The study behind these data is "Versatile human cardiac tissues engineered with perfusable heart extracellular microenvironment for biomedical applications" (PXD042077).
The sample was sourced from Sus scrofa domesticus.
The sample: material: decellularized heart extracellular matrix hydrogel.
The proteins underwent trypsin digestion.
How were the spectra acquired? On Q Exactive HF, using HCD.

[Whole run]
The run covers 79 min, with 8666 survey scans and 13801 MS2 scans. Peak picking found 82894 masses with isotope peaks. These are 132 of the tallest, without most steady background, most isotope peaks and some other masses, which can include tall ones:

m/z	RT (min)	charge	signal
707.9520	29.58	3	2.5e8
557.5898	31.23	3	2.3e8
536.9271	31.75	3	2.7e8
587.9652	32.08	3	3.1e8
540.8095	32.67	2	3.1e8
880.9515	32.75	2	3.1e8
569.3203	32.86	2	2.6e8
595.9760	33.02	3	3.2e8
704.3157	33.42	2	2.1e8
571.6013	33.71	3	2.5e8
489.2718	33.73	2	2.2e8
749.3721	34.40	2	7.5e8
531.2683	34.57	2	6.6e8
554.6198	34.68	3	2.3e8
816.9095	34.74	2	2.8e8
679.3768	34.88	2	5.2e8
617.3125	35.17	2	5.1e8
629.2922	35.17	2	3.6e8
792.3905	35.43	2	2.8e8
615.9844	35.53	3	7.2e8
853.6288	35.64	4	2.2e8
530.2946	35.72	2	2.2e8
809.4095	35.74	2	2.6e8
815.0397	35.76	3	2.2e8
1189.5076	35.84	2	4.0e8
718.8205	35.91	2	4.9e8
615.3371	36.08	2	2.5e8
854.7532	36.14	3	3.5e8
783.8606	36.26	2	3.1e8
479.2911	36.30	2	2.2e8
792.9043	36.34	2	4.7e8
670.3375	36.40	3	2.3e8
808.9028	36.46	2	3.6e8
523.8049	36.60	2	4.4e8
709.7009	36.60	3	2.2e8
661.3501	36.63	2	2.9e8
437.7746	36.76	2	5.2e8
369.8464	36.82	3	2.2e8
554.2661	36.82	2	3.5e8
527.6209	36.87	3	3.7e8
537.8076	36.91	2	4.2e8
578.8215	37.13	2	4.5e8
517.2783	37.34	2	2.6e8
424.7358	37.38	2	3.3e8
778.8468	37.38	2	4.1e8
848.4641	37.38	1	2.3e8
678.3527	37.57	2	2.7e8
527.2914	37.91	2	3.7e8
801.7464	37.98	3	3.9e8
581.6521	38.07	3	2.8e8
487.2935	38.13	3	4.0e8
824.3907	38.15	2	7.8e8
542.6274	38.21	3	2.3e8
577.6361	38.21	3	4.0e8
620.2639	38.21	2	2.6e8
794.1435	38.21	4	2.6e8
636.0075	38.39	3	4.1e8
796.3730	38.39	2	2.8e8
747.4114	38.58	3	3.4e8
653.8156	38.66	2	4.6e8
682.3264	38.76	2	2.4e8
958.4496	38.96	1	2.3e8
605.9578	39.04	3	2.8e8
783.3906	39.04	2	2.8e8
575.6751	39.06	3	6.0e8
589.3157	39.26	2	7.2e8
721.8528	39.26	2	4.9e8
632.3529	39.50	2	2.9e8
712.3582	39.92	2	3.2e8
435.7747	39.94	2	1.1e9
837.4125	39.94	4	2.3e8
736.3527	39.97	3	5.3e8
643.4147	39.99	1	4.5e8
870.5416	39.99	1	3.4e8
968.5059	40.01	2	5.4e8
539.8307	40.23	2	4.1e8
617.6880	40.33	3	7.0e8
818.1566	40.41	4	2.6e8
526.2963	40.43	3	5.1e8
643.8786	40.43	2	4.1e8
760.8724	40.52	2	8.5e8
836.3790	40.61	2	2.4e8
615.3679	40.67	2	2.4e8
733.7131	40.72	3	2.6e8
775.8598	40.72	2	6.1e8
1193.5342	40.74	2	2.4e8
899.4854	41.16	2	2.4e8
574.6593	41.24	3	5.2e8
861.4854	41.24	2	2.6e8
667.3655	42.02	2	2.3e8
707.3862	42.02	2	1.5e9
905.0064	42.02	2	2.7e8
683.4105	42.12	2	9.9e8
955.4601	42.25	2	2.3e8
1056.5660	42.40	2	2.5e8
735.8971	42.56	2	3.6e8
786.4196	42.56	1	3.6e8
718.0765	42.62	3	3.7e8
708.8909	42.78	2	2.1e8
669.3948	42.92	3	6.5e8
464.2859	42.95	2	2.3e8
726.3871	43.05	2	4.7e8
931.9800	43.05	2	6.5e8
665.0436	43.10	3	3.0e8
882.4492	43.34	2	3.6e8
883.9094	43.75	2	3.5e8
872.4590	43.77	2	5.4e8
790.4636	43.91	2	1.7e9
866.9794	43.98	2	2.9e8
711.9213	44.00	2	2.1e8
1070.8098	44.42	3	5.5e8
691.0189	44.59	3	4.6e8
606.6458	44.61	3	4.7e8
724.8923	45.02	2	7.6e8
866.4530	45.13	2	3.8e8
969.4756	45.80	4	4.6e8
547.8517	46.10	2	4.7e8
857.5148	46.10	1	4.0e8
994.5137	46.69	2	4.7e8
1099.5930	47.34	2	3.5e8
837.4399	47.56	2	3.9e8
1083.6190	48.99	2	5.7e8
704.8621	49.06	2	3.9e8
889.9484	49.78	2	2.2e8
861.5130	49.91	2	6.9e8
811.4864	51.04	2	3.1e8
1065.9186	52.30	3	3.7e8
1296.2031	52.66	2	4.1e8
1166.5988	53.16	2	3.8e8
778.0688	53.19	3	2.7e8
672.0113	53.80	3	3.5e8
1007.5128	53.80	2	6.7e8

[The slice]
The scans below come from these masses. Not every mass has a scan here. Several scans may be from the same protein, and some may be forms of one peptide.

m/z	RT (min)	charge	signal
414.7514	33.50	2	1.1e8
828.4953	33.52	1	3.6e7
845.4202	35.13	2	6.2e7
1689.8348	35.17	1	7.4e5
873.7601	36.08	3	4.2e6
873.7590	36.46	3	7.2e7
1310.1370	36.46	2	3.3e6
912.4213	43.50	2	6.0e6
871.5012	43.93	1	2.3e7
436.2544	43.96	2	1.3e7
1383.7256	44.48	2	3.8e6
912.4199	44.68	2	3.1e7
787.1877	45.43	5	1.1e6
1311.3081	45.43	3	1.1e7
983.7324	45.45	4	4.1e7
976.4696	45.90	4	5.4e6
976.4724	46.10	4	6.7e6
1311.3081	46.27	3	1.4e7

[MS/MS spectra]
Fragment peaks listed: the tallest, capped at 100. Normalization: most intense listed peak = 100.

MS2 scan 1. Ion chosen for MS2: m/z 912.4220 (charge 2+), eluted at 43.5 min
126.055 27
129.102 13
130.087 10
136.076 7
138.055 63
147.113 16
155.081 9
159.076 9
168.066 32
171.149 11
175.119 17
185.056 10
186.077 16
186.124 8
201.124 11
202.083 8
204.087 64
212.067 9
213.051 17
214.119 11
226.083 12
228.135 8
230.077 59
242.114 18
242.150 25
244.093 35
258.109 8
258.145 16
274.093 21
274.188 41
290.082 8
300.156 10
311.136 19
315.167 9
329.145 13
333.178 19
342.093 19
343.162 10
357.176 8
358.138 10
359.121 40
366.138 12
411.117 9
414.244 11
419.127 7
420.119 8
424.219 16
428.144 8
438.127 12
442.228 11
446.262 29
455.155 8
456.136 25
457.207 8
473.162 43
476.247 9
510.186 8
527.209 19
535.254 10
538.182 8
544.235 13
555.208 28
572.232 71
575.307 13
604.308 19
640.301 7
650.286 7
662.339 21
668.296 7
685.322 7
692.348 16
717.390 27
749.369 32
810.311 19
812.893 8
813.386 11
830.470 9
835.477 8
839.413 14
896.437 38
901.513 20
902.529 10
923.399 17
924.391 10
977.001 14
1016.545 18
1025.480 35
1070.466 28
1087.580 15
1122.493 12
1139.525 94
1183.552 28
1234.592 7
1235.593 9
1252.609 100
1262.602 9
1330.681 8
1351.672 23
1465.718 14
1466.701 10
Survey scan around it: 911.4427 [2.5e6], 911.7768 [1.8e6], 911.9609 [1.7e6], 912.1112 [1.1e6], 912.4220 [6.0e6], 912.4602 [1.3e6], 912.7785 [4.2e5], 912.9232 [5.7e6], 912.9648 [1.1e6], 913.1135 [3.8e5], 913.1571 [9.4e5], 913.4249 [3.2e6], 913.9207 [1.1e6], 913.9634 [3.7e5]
Assigned peaks:
y1-H2O	129.102
y1-NH3	130.087
y1	147.113
int(NV-CO)	186.124
a2	202.083
b2-H2O	212.067
b2-NH3	213.051
int(NV)	214.119
int(NE-H2O)	226.083
int(IN)	228.135
b2	230.077
int(NE)	244.093
int(LE[+57.0215])	300.156
y2-H2O	315.167
y2	333.178
b3-NH3	342.093
int(ENV)	343.162
int(INE)	357.176
int(NEN)	358.138
b3	359.121
y3	446.262
b4-H2O	455.155
b4-NH3	456.136
int(NENV)	457.207
b4	473.162
a5	544.235
b5-NH3	555.208
b5	572.232
y4	575.307
y5	662.339
b6-NH3	668.296
b6	685.322
y6	749.369
y7	896.437
y8	1025.480
y9-NH3	1122.493
y9	1139.525
y10-H2O	1234.592
y10-H2O iso1	1235.593
y10	1252.609
y11	1351.672
y12	1465.718
Matches: {"DNENVINEFSSELE[+57.0215]K": 0.90}
Protein: Fibrinogen beta chain (A0A480TMT6)

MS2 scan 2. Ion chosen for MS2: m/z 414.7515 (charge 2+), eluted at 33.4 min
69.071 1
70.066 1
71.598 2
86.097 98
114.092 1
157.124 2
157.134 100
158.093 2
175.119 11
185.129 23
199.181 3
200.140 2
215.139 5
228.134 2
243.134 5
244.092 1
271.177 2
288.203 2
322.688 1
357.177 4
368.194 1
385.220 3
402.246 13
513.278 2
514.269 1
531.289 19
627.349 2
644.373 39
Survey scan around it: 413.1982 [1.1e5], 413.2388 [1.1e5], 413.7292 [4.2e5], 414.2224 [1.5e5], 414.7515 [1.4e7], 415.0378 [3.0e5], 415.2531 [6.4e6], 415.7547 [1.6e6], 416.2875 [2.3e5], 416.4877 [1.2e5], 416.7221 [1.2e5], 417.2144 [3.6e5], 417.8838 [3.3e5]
Assigned peaks:
imm(L/I)	86.097
a2	157.134
y1-NH3	158.093
y1	175.119
b2	185.129
int(NL-CO)	200.140
int(LE-CO)	215.139
int(NL)	228.134
int(LE)	243.134
int(EN)	244.092
y2-NH3	271.177
y2	288.203
y5^2	322.688
int(LEN)	357.177
y3-NH3	385.220
y3	402.246
y4-H2O	513.278
y4	531.289
y5-NH3	627.349
y5	644.373
Matches: {"AILENLR": 0.99}
Protein: Fibrinogen beta chain (A0A480TMT6)

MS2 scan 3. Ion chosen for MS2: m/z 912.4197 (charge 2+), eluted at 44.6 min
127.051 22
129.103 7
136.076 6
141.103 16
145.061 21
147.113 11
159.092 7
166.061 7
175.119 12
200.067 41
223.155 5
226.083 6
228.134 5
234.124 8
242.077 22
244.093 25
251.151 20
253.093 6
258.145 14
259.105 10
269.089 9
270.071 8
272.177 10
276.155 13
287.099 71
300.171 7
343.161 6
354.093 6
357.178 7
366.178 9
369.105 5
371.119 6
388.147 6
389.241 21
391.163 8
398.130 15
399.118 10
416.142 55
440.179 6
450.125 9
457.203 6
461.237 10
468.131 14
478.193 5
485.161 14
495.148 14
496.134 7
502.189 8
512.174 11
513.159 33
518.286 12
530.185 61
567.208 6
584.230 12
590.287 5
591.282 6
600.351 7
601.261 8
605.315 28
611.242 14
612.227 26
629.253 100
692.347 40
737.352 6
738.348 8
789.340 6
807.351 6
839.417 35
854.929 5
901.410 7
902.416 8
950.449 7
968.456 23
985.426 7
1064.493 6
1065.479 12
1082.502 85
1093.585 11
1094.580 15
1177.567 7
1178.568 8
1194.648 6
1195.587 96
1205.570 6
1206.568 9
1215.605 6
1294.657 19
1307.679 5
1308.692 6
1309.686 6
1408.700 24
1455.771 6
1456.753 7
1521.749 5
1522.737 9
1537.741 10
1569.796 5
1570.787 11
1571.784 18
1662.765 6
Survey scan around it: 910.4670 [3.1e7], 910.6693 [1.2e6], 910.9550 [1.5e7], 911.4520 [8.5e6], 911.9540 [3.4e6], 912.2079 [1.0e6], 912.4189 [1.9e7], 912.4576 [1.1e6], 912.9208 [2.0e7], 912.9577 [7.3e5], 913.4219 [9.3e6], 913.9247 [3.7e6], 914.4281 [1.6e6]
Assigned peaks:
y1-H2O	129.103
a1	145.061
y1	147.113
int(NE-H2O)	226.083
int(IN)	228.134
int(NE)	244.093
y2-H2O	258.145
a2	259.105
b2-H2O	269.089
b2-NH3	270.071
y2	276.155
b2	287.099
int(ENV)	343.161
int(INE)	357.178
a3	388.147
y3	389.241
int(NEF)	391.163
b3-H2O	398.130
b3-NH3	399.118
b3	416.142
int(NENV)	457.203
int(NEFS)	478.193
a4	502.189
b4-H2O	512.174
b4-NH3	513.159
y4	518.286
b4	530.185
a5	601.261
y5	605.315
b5-H2O	611.242
b5-NH3	612.227
b5	629.253
y6	692.347
y7	839.417
y8-H2O	950.449
y8	968.456
b8	985.426
y9-H2O	1064.493
y9-NH3	1065.479
y9	1082.502
y10-H2O	1177.567
y10-NH3	1178.568
y10	1195.587
y11	1294.657
y12	1408.700
y13	1537.741
Matches: {"[+57.0215]-DNENVINEFSSELEK": 0.20, "D[+57.0215]NENVINEFSSELEK": 0.20}
Protein: Fibrinogen beta chain (A0A480TMT6), if the peptide is right

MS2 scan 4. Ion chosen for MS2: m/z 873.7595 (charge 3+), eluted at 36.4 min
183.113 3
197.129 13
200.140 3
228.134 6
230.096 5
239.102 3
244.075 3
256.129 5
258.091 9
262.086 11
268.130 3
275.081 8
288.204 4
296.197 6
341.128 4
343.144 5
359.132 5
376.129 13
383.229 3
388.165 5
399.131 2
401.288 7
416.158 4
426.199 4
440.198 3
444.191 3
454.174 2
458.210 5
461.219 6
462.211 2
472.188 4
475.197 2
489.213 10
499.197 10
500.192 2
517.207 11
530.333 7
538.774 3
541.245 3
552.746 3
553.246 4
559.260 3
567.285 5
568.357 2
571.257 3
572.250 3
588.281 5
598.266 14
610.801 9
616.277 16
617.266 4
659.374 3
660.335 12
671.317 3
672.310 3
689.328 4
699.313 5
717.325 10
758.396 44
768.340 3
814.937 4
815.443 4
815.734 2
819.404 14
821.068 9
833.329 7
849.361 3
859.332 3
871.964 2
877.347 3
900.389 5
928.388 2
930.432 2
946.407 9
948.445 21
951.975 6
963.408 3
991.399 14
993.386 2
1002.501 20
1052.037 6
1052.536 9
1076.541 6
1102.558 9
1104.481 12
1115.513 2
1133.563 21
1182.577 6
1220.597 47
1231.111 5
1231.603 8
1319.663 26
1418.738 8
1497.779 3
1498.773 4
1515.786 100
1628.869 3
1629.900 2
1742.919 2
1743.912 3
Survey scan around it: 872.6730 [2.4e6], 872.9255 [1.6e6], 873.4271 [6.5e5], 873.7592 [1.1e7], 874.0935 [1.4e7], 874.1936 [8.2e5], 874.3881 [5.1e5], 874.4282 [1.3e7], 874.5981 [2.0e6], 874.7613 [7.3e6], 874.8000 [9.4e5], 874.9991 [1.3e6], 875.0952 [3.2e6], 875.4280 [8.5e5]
Assigned peaks:
int(PV)	197.129
a2	228.134
int(PC[+57.0215]-CO)	230.096
int(C[+57.0215]T-H2O)	244.075
b2	256.129
int(PC[+57.0215])	258.091
int(C[+57.0215]T)	262.086
int(C[+57.0215]N)	275.081
y2	288.204
int(PVV)	296.197
int(TC[+57.0215]N)	376.129
int(PVVS)	383.229
a3	388.165
y3	401.288
b3	416.158
int(PC[+57.0215]TV)	458.210
int(VTC[+57.0215]N)	475.197
a4	489.213
b4-H2O	499.197
b4	517.207
y4	530.333
y8^2	538.774
y9^2	567.285
a5	588.281
b5-H2O	598.266
y10^2	610.801
b5	616.277
y5	659.374
y11^2	660.335
a6	689.328
b6-H2O	699.313
b6	717.325
y13^2	758.396
y14^2	814.937
y14^2 iso1	815.443
y6	819.404
y21^3	821.068
a7	849.361
y15^2	871.964
b7	877.347
y7-H2O	930.432
y7	948.445
y16^2	951.975
a8	963.408
b8	991.399
y17^2	1002.501
y18^2	1052.037
y18^2 iso1	1052.536
y8	1076.541
y19^2	1102.558
b9	1104.481
y9	1133.563
y20^2	1182.577
y10	1220.597
y21^2	1231.111
y21^2 iso1	1231.603
y11	1319.663
y12	1418.738
y13-H2O	1497.779
y13-H2O iso1	1498.773
y13	1515.786
y14	1628.869
y15	1742.919
y15 iso1	1743.912
Matches: {"[+57.0215]-TPC[+57.0215]TVTC[+57.0215]NIPVVSGKEC[+57.0215]EEIIR": 0.85}
Protein: Fibrinogen beta chain (A0A480TMT6)

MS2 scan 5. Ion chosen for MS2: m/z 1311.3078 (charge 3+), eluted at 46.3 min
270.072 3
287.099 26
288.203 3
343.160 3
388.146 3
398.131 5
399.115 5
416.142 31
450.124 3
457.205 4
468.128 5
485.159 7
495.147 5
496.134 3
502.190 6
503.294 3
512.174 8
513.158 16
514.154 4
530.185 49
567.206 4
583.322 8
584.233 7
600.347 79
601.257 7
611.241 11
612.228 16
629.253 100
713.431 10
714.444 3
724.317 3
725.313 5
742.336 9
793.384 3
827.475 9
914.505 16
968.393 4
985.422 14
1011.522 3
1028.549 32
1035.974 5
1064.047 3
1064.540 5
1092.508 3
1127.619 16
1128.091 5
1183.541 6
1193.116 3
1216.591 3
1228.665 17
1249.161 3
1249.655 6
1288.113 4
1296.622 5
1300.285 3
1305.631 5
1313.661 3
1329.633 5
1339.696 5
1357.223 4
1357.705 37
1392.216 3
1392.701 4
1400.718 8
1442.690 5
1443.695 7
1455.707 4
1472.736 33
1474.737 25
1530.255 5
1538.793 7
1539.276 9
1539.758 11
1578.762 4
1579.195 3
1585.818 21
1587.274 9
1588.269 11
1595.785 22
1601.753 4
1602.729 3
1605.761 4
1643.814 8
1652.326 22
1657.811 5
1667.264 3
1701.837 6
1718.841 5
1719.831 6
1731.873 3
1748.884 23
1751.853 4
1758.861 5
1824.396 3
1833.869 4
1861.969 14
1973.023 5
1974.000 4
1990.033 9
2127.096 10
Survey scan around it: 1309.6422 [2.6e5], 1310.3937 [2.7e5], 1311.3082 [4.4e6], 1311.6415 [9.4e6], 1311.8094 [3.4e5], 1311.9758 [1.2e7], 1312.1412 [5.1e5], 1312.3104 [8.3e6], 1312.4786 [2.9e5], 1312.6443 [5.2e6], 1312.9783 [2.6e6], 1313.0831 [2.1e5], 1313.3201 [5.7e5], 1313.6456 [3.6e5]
Assigned peaks:
b2-NH3	270.072
b2	287.099
y2	288.203
int(ENV)	343.160
a3	388.146
b3-H2O	398.131
b3-NH3	399.115
b3	416.142
int(NENV)	457.205
a4	502.190
y4	503.294
b4-H2O	512.174
b4-NH3	513.158
b4	530.185
y5-NH3	583.322
y5	600.347
a5	601.257
b5-H2O	611.241
b5-NH3	612.228
b5	629.253
y6	713.431
b6-NH3	725.313
b6	742.336
y7	827.475
y8	914.505
b8-NH3	968.393
b8	985.422
y9-NH3	1011.522
y9	1028.549
b17^2	1035.974
y18^2	1064.047
y18^2 iso1	1064.540
b18^2	1092.508
y10	1127.619
y19^2	1128.091
y11	1228.665
y21^2	1249.161
y21^2 iso1	1249.655
b21^2	1288.113
prec-NH3^3	1305.631
y12-H2O	1339.696
y12	1357.705
y24^2	1400.718
y13-NH3	1455.707
y13	1472.736
y26-NH3^2	1530.255
y14	1585.818
y27-NH3^2	1587.274
y27^2	1595.785
y28-NH3^2	1643.814
y28^2	1652.326
y15	1748.884
y16	1861.969
y17	1990.033
y18	2127.096
Matches: {"[+57.0215]-DNENVINEFSSELEKHQLYIDETVNSNIPTNLR": 0.30, "D[+57.0215]NENVINEFSSELEKHQLYIDETVNSNIPTNLR": 0.20}
Protein: Fibrinogen beta chain (A0A480TMT6), if the peptide is right

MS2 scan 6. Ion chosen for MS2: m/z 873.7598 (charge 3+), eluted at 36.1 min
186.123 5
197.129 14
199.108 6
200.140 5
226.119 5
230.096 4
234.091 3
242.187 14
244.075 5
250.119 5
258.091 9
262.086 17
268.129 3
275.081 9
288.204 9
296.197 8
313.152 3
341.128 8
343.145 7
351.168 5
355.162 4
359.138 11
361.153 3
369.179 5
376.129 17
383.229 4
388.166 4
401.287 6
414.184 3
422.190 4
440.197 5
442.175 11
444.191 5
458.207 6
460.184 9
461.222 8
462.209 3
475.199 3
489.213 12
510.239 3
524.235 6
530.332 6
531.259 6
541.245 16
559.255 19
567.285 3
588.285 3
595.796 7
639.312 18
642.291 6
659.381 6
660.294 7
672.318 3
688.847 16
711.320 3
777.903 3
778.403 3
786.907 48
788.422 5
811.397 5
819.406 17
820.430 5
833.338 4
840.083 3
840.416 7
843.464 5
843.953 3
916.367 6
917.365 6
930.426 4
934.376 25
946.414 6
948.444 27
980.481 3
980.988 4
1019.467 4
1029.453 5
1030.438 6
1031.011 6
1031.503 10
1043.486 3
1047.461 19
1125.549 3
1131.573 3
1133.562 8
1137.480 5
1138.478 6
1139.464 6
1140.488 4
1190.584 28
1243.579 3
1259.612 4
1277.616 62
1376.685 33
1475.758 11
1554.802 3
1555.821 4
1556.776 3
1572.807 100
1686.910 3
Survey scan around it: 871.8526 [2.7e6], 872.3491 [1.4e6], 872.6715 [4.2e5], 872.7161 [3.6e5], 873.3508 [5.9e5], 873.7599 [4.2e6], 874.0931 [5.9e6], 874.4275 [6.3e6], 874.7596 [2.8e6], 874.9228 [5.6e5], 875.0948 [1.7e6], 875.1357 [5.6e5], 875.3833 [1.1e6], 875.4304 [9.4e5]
Same precursor as scan 4 and at about the same time. A modification may sit on another residue here, which would move the fragments between the two sites. Recurring here: that scan's y2, y3, y4, y6 and y7.
Assigned peaks:
int(PV)	197.129
b2	199.108
int(PC[+57.0215]-CO)	230.096
int(C[+57.0215]T-CO)	234.091
int(C[+57.0215]T-H2O)	244.075
int(PC[+57.0215])	258.091
int(C[+57.0215]T)	262.086
int(C[+57.0215]N)	275.081
y2	288.204
int(PVV)	296.197
b3-H2O	341.128
int(C[+57.0215]TV-H2O)	343.145
b3	359.138
int(C[+57.0215]TV)	361.153
int(TC[+57.0215]N)	376.129
int(PVVS)	383.229
int(C[+57.0215]NI)	388.166
y3	401.287
b4-H2O	442.175
int(PC[+57.0215]TV)	458.207
b4	460.184
int(K[+57.0215]EC[+57.0215])	475.199
int(TC[+57.0215]NI)	489.213
y4	530.332
a5	531.259
b5-H2O	541.245
b5	559.255
y8^2	567.285
y9^2	595.796
y10^2	639.312
b6-H2O	642.291
y11^2	688.847
y13-H2O^2	777.903
y13-H2O^2 iso1	778.403
y13^2	786.907
y6	819.406
b8-H2O	916.367
b8-H2O iso1	917.365
b8	934.376
y7	948.444
y16^2	980.481
y16^2 iso1	980.988
a9	1019.467
b9-H2O	1029.453
b9-NH3	1030.438
y17^2	1031.011
b9	1047.461
y8	1133.562
y9	1190.584
b11	1243.579
y21^2	1259.612
y10	1277.616
y11	1376.685
y12	1475.758
y13-H2O	1554.802
y13	1572.807
Matches: {"TPC[+57.0215]TVTC[+57.0215]NIPVVSGK[+57.0215]EC[+57.0215]EEIIR": 0.90}
Protein: Fibrinogen beta chain (A0A480TMT6)

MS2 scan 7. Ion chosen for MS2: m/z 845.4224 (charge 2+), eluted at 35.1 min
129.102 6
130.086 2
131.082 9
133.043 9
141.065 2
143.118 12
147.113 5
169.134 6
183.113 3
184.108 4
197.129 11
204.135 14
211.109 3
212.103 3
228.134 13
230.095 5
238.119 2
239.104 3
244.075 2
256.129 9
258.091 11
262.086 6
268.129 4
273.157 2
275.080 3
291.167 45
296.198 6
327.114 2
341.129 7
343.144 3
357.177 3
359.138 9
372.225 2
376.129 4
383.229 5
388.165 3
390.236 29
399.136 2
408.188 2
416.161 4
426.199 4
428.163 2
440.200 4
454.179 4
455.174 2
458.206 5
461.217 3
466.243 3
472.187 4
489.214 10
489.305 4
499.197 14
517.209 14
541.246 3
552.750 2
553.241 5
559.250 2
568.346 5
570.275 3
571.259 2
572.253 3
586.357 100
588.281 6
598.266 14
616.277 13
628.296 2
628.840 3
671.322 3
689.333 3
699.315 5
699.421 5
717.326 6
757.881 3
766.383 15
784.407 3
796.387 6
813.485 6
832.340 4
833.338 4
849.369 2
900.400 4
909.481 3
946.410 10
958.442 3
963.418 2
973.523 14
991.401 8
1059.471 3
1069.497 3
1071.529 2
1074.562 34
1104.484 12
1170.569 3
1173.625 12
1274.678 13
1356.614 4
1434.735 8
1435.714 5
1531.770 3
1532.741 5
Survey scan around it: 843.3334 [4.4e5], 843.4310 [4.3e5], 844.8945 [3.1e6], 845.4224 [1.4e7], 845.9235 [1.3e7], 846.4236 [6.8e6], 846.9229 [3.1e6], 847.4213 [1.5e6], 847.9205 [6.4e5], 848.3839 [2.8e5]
Relative to scan 4, the neutral mass is about 929.43 Da lighter. Recurring here: that scan's b2, b3, b4, b5, b6, b8 and b9. Shifted by that mass: that scan's y8 to 147.113 (y1 here), y9 to 204.135 (y2 here), y10 to 291.167 (y3 here), y11 to 390.236 (y4 here), y12 to 489.305 (y5 here).
Assigned peaks:
y1-H2O	129.102
y1-NH3	130.086
a1	131.082
imm(C(cam))	133.043
y1	147.113
int(PV-CO)	169.134
int(PV)	197.129
y2	204.135
a2	228.134
int(PC[+57.0215]-CO)	230.095
b2-H2O	238.119
int(C[+57.0215]T-H2O)	244.075
b2	256.129
int(PC[+57.0215])	258.091
int(C[+57.0215]T)	262.086
y3-H2O	273.157
int(C[+57.0215]N)	275.080
y3	291.167
int(PVV)	296.198
int(PC[+57.0215]T-H2O)	341.129
int(PC[+57.0215]T)	359.138
y4-H2O	372.225
int(TC[+57.0215]N)	376.129
int(PVVS)	383.229
a3	388.165
y4	390.236
b3	416.161
int(PC[+57.0215]TV)	458.206
a4	489.214
y5	489.305
b4-H2O	499.197
b4	517.209
y6-H2O	568.346
y6	586.357
a5	588.281
b5-H2O	598.266
b5	616.277
y12-H2O^2	628.840
a6	689.333
b6-H2O	699.315
b6	717.326
y14^2	766.383
y8	813.485
y9	973.523
b8	991.401
y10	1074.562
b9	1104.484
y11	1173.625
y12	1274.678
y14	1531.770
Matches: {"[+57.0215]-TPC[+57.0215]TVTC[+57.0215]NIPVVSGK": 0.90}
Protein: Fibrinogen beta chain (A0A480TMT6)

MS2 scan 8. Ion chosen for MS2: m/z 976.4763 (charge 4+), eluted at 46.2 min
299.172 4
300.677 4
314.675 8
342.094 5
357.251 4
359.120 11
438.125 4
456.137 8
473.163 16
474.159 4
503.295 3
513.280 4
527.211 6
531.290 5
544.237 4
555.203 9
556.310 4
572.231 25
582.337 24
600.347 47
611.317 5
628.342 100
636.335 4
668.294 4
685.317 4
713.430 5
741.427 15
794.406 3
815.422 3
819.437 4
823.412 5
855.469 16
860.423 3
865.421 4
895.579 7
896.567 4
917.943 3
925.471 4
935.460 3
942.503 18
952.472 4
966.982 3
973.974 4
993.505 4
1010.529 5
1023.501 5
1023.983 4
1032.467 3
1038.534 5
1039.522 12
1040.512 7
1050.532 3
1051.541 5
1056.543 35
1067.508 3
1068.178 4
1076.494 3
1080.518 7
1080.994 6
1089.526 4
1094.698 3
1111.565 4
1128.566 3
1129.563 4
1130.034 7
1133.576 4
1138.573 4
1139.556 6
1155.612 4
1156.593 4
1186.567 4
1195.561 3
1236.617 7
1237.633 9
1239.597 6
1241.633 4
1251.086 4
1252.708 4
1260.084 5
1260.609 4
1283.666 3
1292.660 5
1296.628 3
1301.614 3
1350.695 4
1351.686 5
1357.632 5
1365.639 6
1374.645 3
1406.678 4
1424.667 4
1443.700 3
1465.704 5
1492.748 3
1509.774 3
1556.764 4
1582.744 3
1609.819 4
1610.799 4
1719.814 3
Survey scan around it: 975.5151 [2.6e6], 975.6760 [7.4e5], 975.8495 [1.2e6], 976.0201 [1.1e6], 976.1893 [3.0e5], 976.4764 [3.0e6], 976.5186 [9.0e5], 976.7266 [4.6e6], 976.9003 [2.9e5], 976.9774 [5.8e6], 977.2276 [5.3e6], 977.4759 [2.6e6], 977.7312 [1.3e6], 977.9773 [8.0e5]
Assigned peaks:
y5^2	314.675
b3-NH3	342.094
b3	359.120
b4-NH3	456.137
b4	473.163
y4-H2O	513.280
y4	531.290
a5	544.237
b5-NH3	555.203
b5	572.231
y5-NH3	611.317
y5	628.342
b6-NH3	668.294
b6	685.317
y6	741.427
y7	855.469
y8-NH3	925.471
y8	942.503
y9-H2O	1038.534
y9-NH3	1039.522
y9	1056.543
y19-NH3^2	1133.576
y10	1155.612
b21-NH3^2	1251.086
b23-H2O^2	1365.639
b23^2	1374.645
Matches: {"DNENVINEFSSELEKHQLYIDETVNSNIPT[+27.9949]NLR": 0.35}
Protein: Fibrinogen beta chain (A0A480TMT6), if the peptide is right

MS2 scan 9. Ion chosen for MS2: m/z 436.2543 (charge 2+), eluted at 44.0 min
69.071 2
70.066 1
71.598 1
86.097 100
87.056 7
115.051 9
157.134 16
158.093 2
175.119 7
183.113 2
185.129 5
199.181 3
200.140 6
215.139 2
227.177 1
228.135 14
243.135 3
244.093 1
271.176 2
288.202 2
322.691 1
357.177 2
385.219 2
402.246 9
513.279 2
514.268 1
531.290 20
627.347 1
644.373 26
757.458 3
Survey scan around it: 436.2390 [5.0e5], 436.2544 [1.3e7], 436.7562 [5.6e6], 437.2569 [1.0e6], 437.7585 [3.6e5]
Against scan 2, this peptide measures about 43.01 Da heavier. The peaks in common include that scan's y1, y2, y3, y4, y5 and y5^2. Shifted by that mass: that scan's b2 to 228.135.
Assigned peaks:
imm(L/I)	86.097
a1	87.056
b1	115.051
y1-NH3	158.093
y1	175.119
int(IL-CO)	199.181
a2	200.140
int(LE-CO)	215.139
int(IL)	227.177
b2	228.135
int(LE)	243.135
int(EN)	244.093
y2-NH3	271.176
y2	288.202
y5^2	322.691
int(LEN)	357.177
y3-NH3	385.219
y3	402.246
y4-H2O	513.279
y4-NH3	514.268
y4	531.290
y5-NH3	627.347
y5	644.373
y6	757.458
Matches: {"[+43.0058]-AILENLR": 0.90}
Protein: Fibrinogen beta chain (A0A480TMT6)

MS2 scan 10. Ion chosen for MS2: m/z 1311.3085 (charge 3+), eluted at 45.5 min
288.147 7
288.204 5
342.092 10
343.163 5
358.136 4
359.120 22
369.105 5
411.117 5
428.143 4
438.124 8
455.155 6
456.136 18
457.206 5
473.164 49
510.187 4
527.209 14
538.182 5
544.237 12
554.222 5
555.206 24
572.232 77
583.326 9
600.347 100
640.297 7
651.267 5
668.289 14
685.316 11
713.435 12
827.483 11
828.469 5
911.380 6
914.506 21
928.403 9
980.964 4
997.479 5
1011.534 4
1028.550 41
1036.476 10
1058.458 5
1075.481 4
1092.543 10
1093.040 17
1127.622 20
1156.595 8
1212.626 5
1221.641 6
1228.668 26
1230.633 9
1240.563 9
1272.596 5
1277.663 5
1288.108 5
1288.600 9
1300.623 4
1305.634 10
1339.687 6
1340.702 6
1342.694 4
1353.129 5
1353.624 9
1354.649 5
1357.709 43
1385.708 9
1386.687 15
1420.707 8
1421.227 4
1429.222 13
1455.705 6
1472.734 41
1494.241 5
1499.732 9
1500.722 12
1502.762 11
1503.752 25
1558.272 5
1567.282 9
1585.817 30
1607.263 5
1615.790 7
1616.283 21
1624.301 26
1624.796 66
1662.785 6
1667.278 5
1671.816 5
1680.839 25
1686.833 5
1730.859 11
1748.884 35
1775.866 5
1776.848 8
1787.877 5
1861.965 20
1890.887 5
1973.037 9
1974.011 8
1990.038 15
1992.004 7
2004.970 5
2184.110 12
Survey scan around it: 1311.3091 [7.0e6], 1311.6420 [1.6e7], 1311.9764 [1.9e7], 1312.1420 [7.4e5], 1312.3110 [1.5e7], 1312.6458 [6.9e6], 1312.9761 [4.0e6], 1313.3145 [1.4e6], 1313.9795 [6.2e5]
Against scan 1, the neutral mass is about 2108.07 Da heavier. Recurring here: that scan's b3, b4, b5 and b6.
Assigned peaks:
y2	288.204
b3-NH3	342.092
int(ENV)	343.163
int(NEN)	358.136
b3	359.120
b4-H2O	455.155
b4-NH3	456.136
int(NENV)	457.206
b4	473.164
a5	544.237
b5-H2O	554.222
b5-NH3	555.206
b5	572.232
y5-NH3	583.326
y5	600.347
b6-NH3	668.289
b6	685.316
y6	713.435
y7	827.483
b8-NH3	911.380
y8	914.506
b8	928.403
y9	1028.550
b9	1075.481
y10	1127.622
y19^2	1156.595
y11	1228.668
y21^2	1277.663
b21^2	1288.108
b21^2 iso1	1288.600
prec-NH3^3	1305.634
y12-H2O	1339.687
y12-H2O iso1	1340.702
y12	1357.709
y23^2	1385.708
y24-NH3^2	1420.707
y24^2	1429.222
y13-NH3	1455.705
y13	1472.734
y25-NH3^2	1494.241
y25^2	1502.762
y26-H2O^2	1558.272
y26^2	1567.282
y14	1585.817
y27-NH3^2	1615.790
y27-NH3^2 iso1	1616.283
y27^2	1624.301
y27^2 iso1	1624.796
y28^2	1680.839
y15-H2O	1730.859
y15	1748.884
y16	1861.965
y17	1990.038
y18	2184.110
Matches: {"DNENVINEFSSELEKH[+57.0215]QLYIDETVNSNIPTNLR": 0.90}
Protein: Fibrinogen beta chain (A0A480TMT6)

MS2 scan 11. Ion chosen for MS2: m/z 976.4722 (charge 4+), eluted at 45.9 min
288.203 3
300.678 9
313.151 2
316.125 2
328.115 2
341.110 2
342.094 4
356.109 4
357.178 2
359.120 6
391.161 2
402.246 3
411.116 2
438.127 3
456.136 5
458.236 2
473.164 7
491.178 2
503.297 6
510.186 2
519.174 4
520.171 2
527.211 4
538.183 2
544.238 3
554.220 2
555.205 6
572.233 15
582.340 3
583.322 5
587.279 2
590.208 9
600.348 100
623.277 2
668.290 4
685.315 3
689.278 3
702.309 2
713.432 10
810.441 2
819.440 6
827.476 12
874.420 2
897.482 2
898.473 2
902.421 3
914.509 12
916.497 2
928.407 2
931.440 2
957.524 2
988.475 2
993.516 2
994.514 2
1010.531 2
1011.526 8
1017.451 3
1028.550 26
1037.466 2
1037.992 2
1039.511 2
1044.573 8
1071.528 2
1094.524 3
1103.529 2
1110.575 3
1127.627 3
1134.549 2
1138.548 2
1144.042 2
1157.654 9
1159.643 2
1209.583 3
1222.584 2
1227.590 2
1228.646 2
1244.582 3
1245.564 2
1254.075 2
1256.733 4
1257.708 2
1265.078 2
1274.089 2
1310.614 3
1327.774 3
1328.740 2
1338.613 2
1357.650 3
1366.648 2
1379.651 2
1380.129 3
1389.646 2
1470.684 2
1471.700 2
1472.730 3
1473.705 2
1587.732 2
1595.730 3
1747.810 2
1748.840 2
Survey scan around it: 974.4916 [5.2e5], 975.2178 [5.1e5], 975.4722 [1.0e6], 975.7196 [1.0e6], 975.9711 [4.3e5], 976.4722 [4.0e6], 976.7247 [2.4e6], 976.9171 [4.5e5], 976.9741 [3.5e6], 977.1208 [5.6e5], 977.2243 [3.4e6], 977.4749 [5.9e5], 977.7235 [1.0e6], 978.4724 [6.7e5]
Assigned peaks: no assignments
Matches: no confident match

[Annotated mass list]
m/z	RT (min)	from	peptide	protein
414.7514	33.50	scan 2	AILENLR	Fibrinogen beta chain (A0A480TMT6)
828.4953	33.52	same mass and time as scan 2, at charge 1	AILENLR	Fibrinogen beta chain (A0A480TMT6)
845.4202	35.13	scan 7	[+57.0215]-TPC[+57.0215]TVTC[+57.0215]NIPVVSGK	Fibrinogen beta chain (A0A480TMT6)
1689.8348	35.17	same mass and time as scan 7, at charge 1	[+57.0215]-TPC[+57.0215]TVTC[+57.0215]NIPVVSGK	Fibrinogen beta chain (A0A480TMT6)
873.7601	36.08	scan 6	TPC[+57.0215]TVTC[+57.0215]NIPVVSGK[+57.0215]EC[+57.0215]EEIIR	Fibrinogen beta chain (A0A480TMT6)
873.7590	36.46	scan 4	[+57.0215]-TPC[+57.0215]TVTC[+57.0215]NIPVVSGKEC[+57.0215]EEIIR	Fibrinogen beta chain (A0A480TMT6)
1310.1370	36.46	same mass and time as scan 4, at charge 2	[+57.0215]-TPC[+57.0215]TVTC[+57.0215]NIPVVSGKEC[+57.0215]EEIIR	Fibrinogen beta chain (A0A480TMT6)
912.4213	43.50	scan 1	DNENVINEFSSELE[+57.0215]K	Fibrinogen beta chain (A0A480TMT6)
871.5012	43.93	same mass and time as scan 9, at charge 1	[+43.0058]-AILENLR	Fibrinogen beta chain (A0A480TMT6)
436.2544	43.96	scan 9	[+43.0058]-AILENLR	Fibrinogen beta chain (A0A480TMT6)
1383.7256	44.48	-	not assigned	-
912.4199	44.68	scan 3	[+57.0215]-DNENVINEFSSELEK (only a guess)	Fibrinogen beta chain (A0A480TMT6), if the peptide is right
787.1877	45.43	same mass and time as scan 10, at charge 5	DNENVINEFSSELEKH[+57.0215]QLYIDETVNSNIPTNLR	Fibrinogen beta chain (A0A480TMT6)
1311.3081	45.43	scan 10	DNENVINEFSSELEKH[+57.0215]QLYIDETVNSNIPTNLR	Fibrinogen beta chain (A0A480TMT6)
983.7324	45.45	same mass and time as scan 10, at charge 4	DNENVINEFSSELEKH[+57.0215]QLYIDETVNSNIPTNLR	Fibrinogen beta chain (A0A480TMT6)
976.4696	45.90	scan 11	not assigned	-
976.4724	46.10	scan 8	DNENVINEFSSELEKHQLYIDETVNSNIPT[+27.9949]NLR (only a guess)	Fibrinogen beta chain (A0A480TMT6), if the peptide is right
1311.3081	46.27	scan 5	[+57.0215]-DNENVINEFSSELEKHQLYIDETVNSNIPTNLR (only a guess)	Fibrinogen beta chain (A0A480TMT6), if the peptide is right

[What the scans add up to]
- Scans 1, 2, 4, 6, 7, 9 and 10: 5 peptides of Fibrinogen beta chain (A0A480TMT6). These scans cover residues 168-200, 204-210 and 229-250 of its 495 residues. Scans 3, 5 and 8 may belong here too.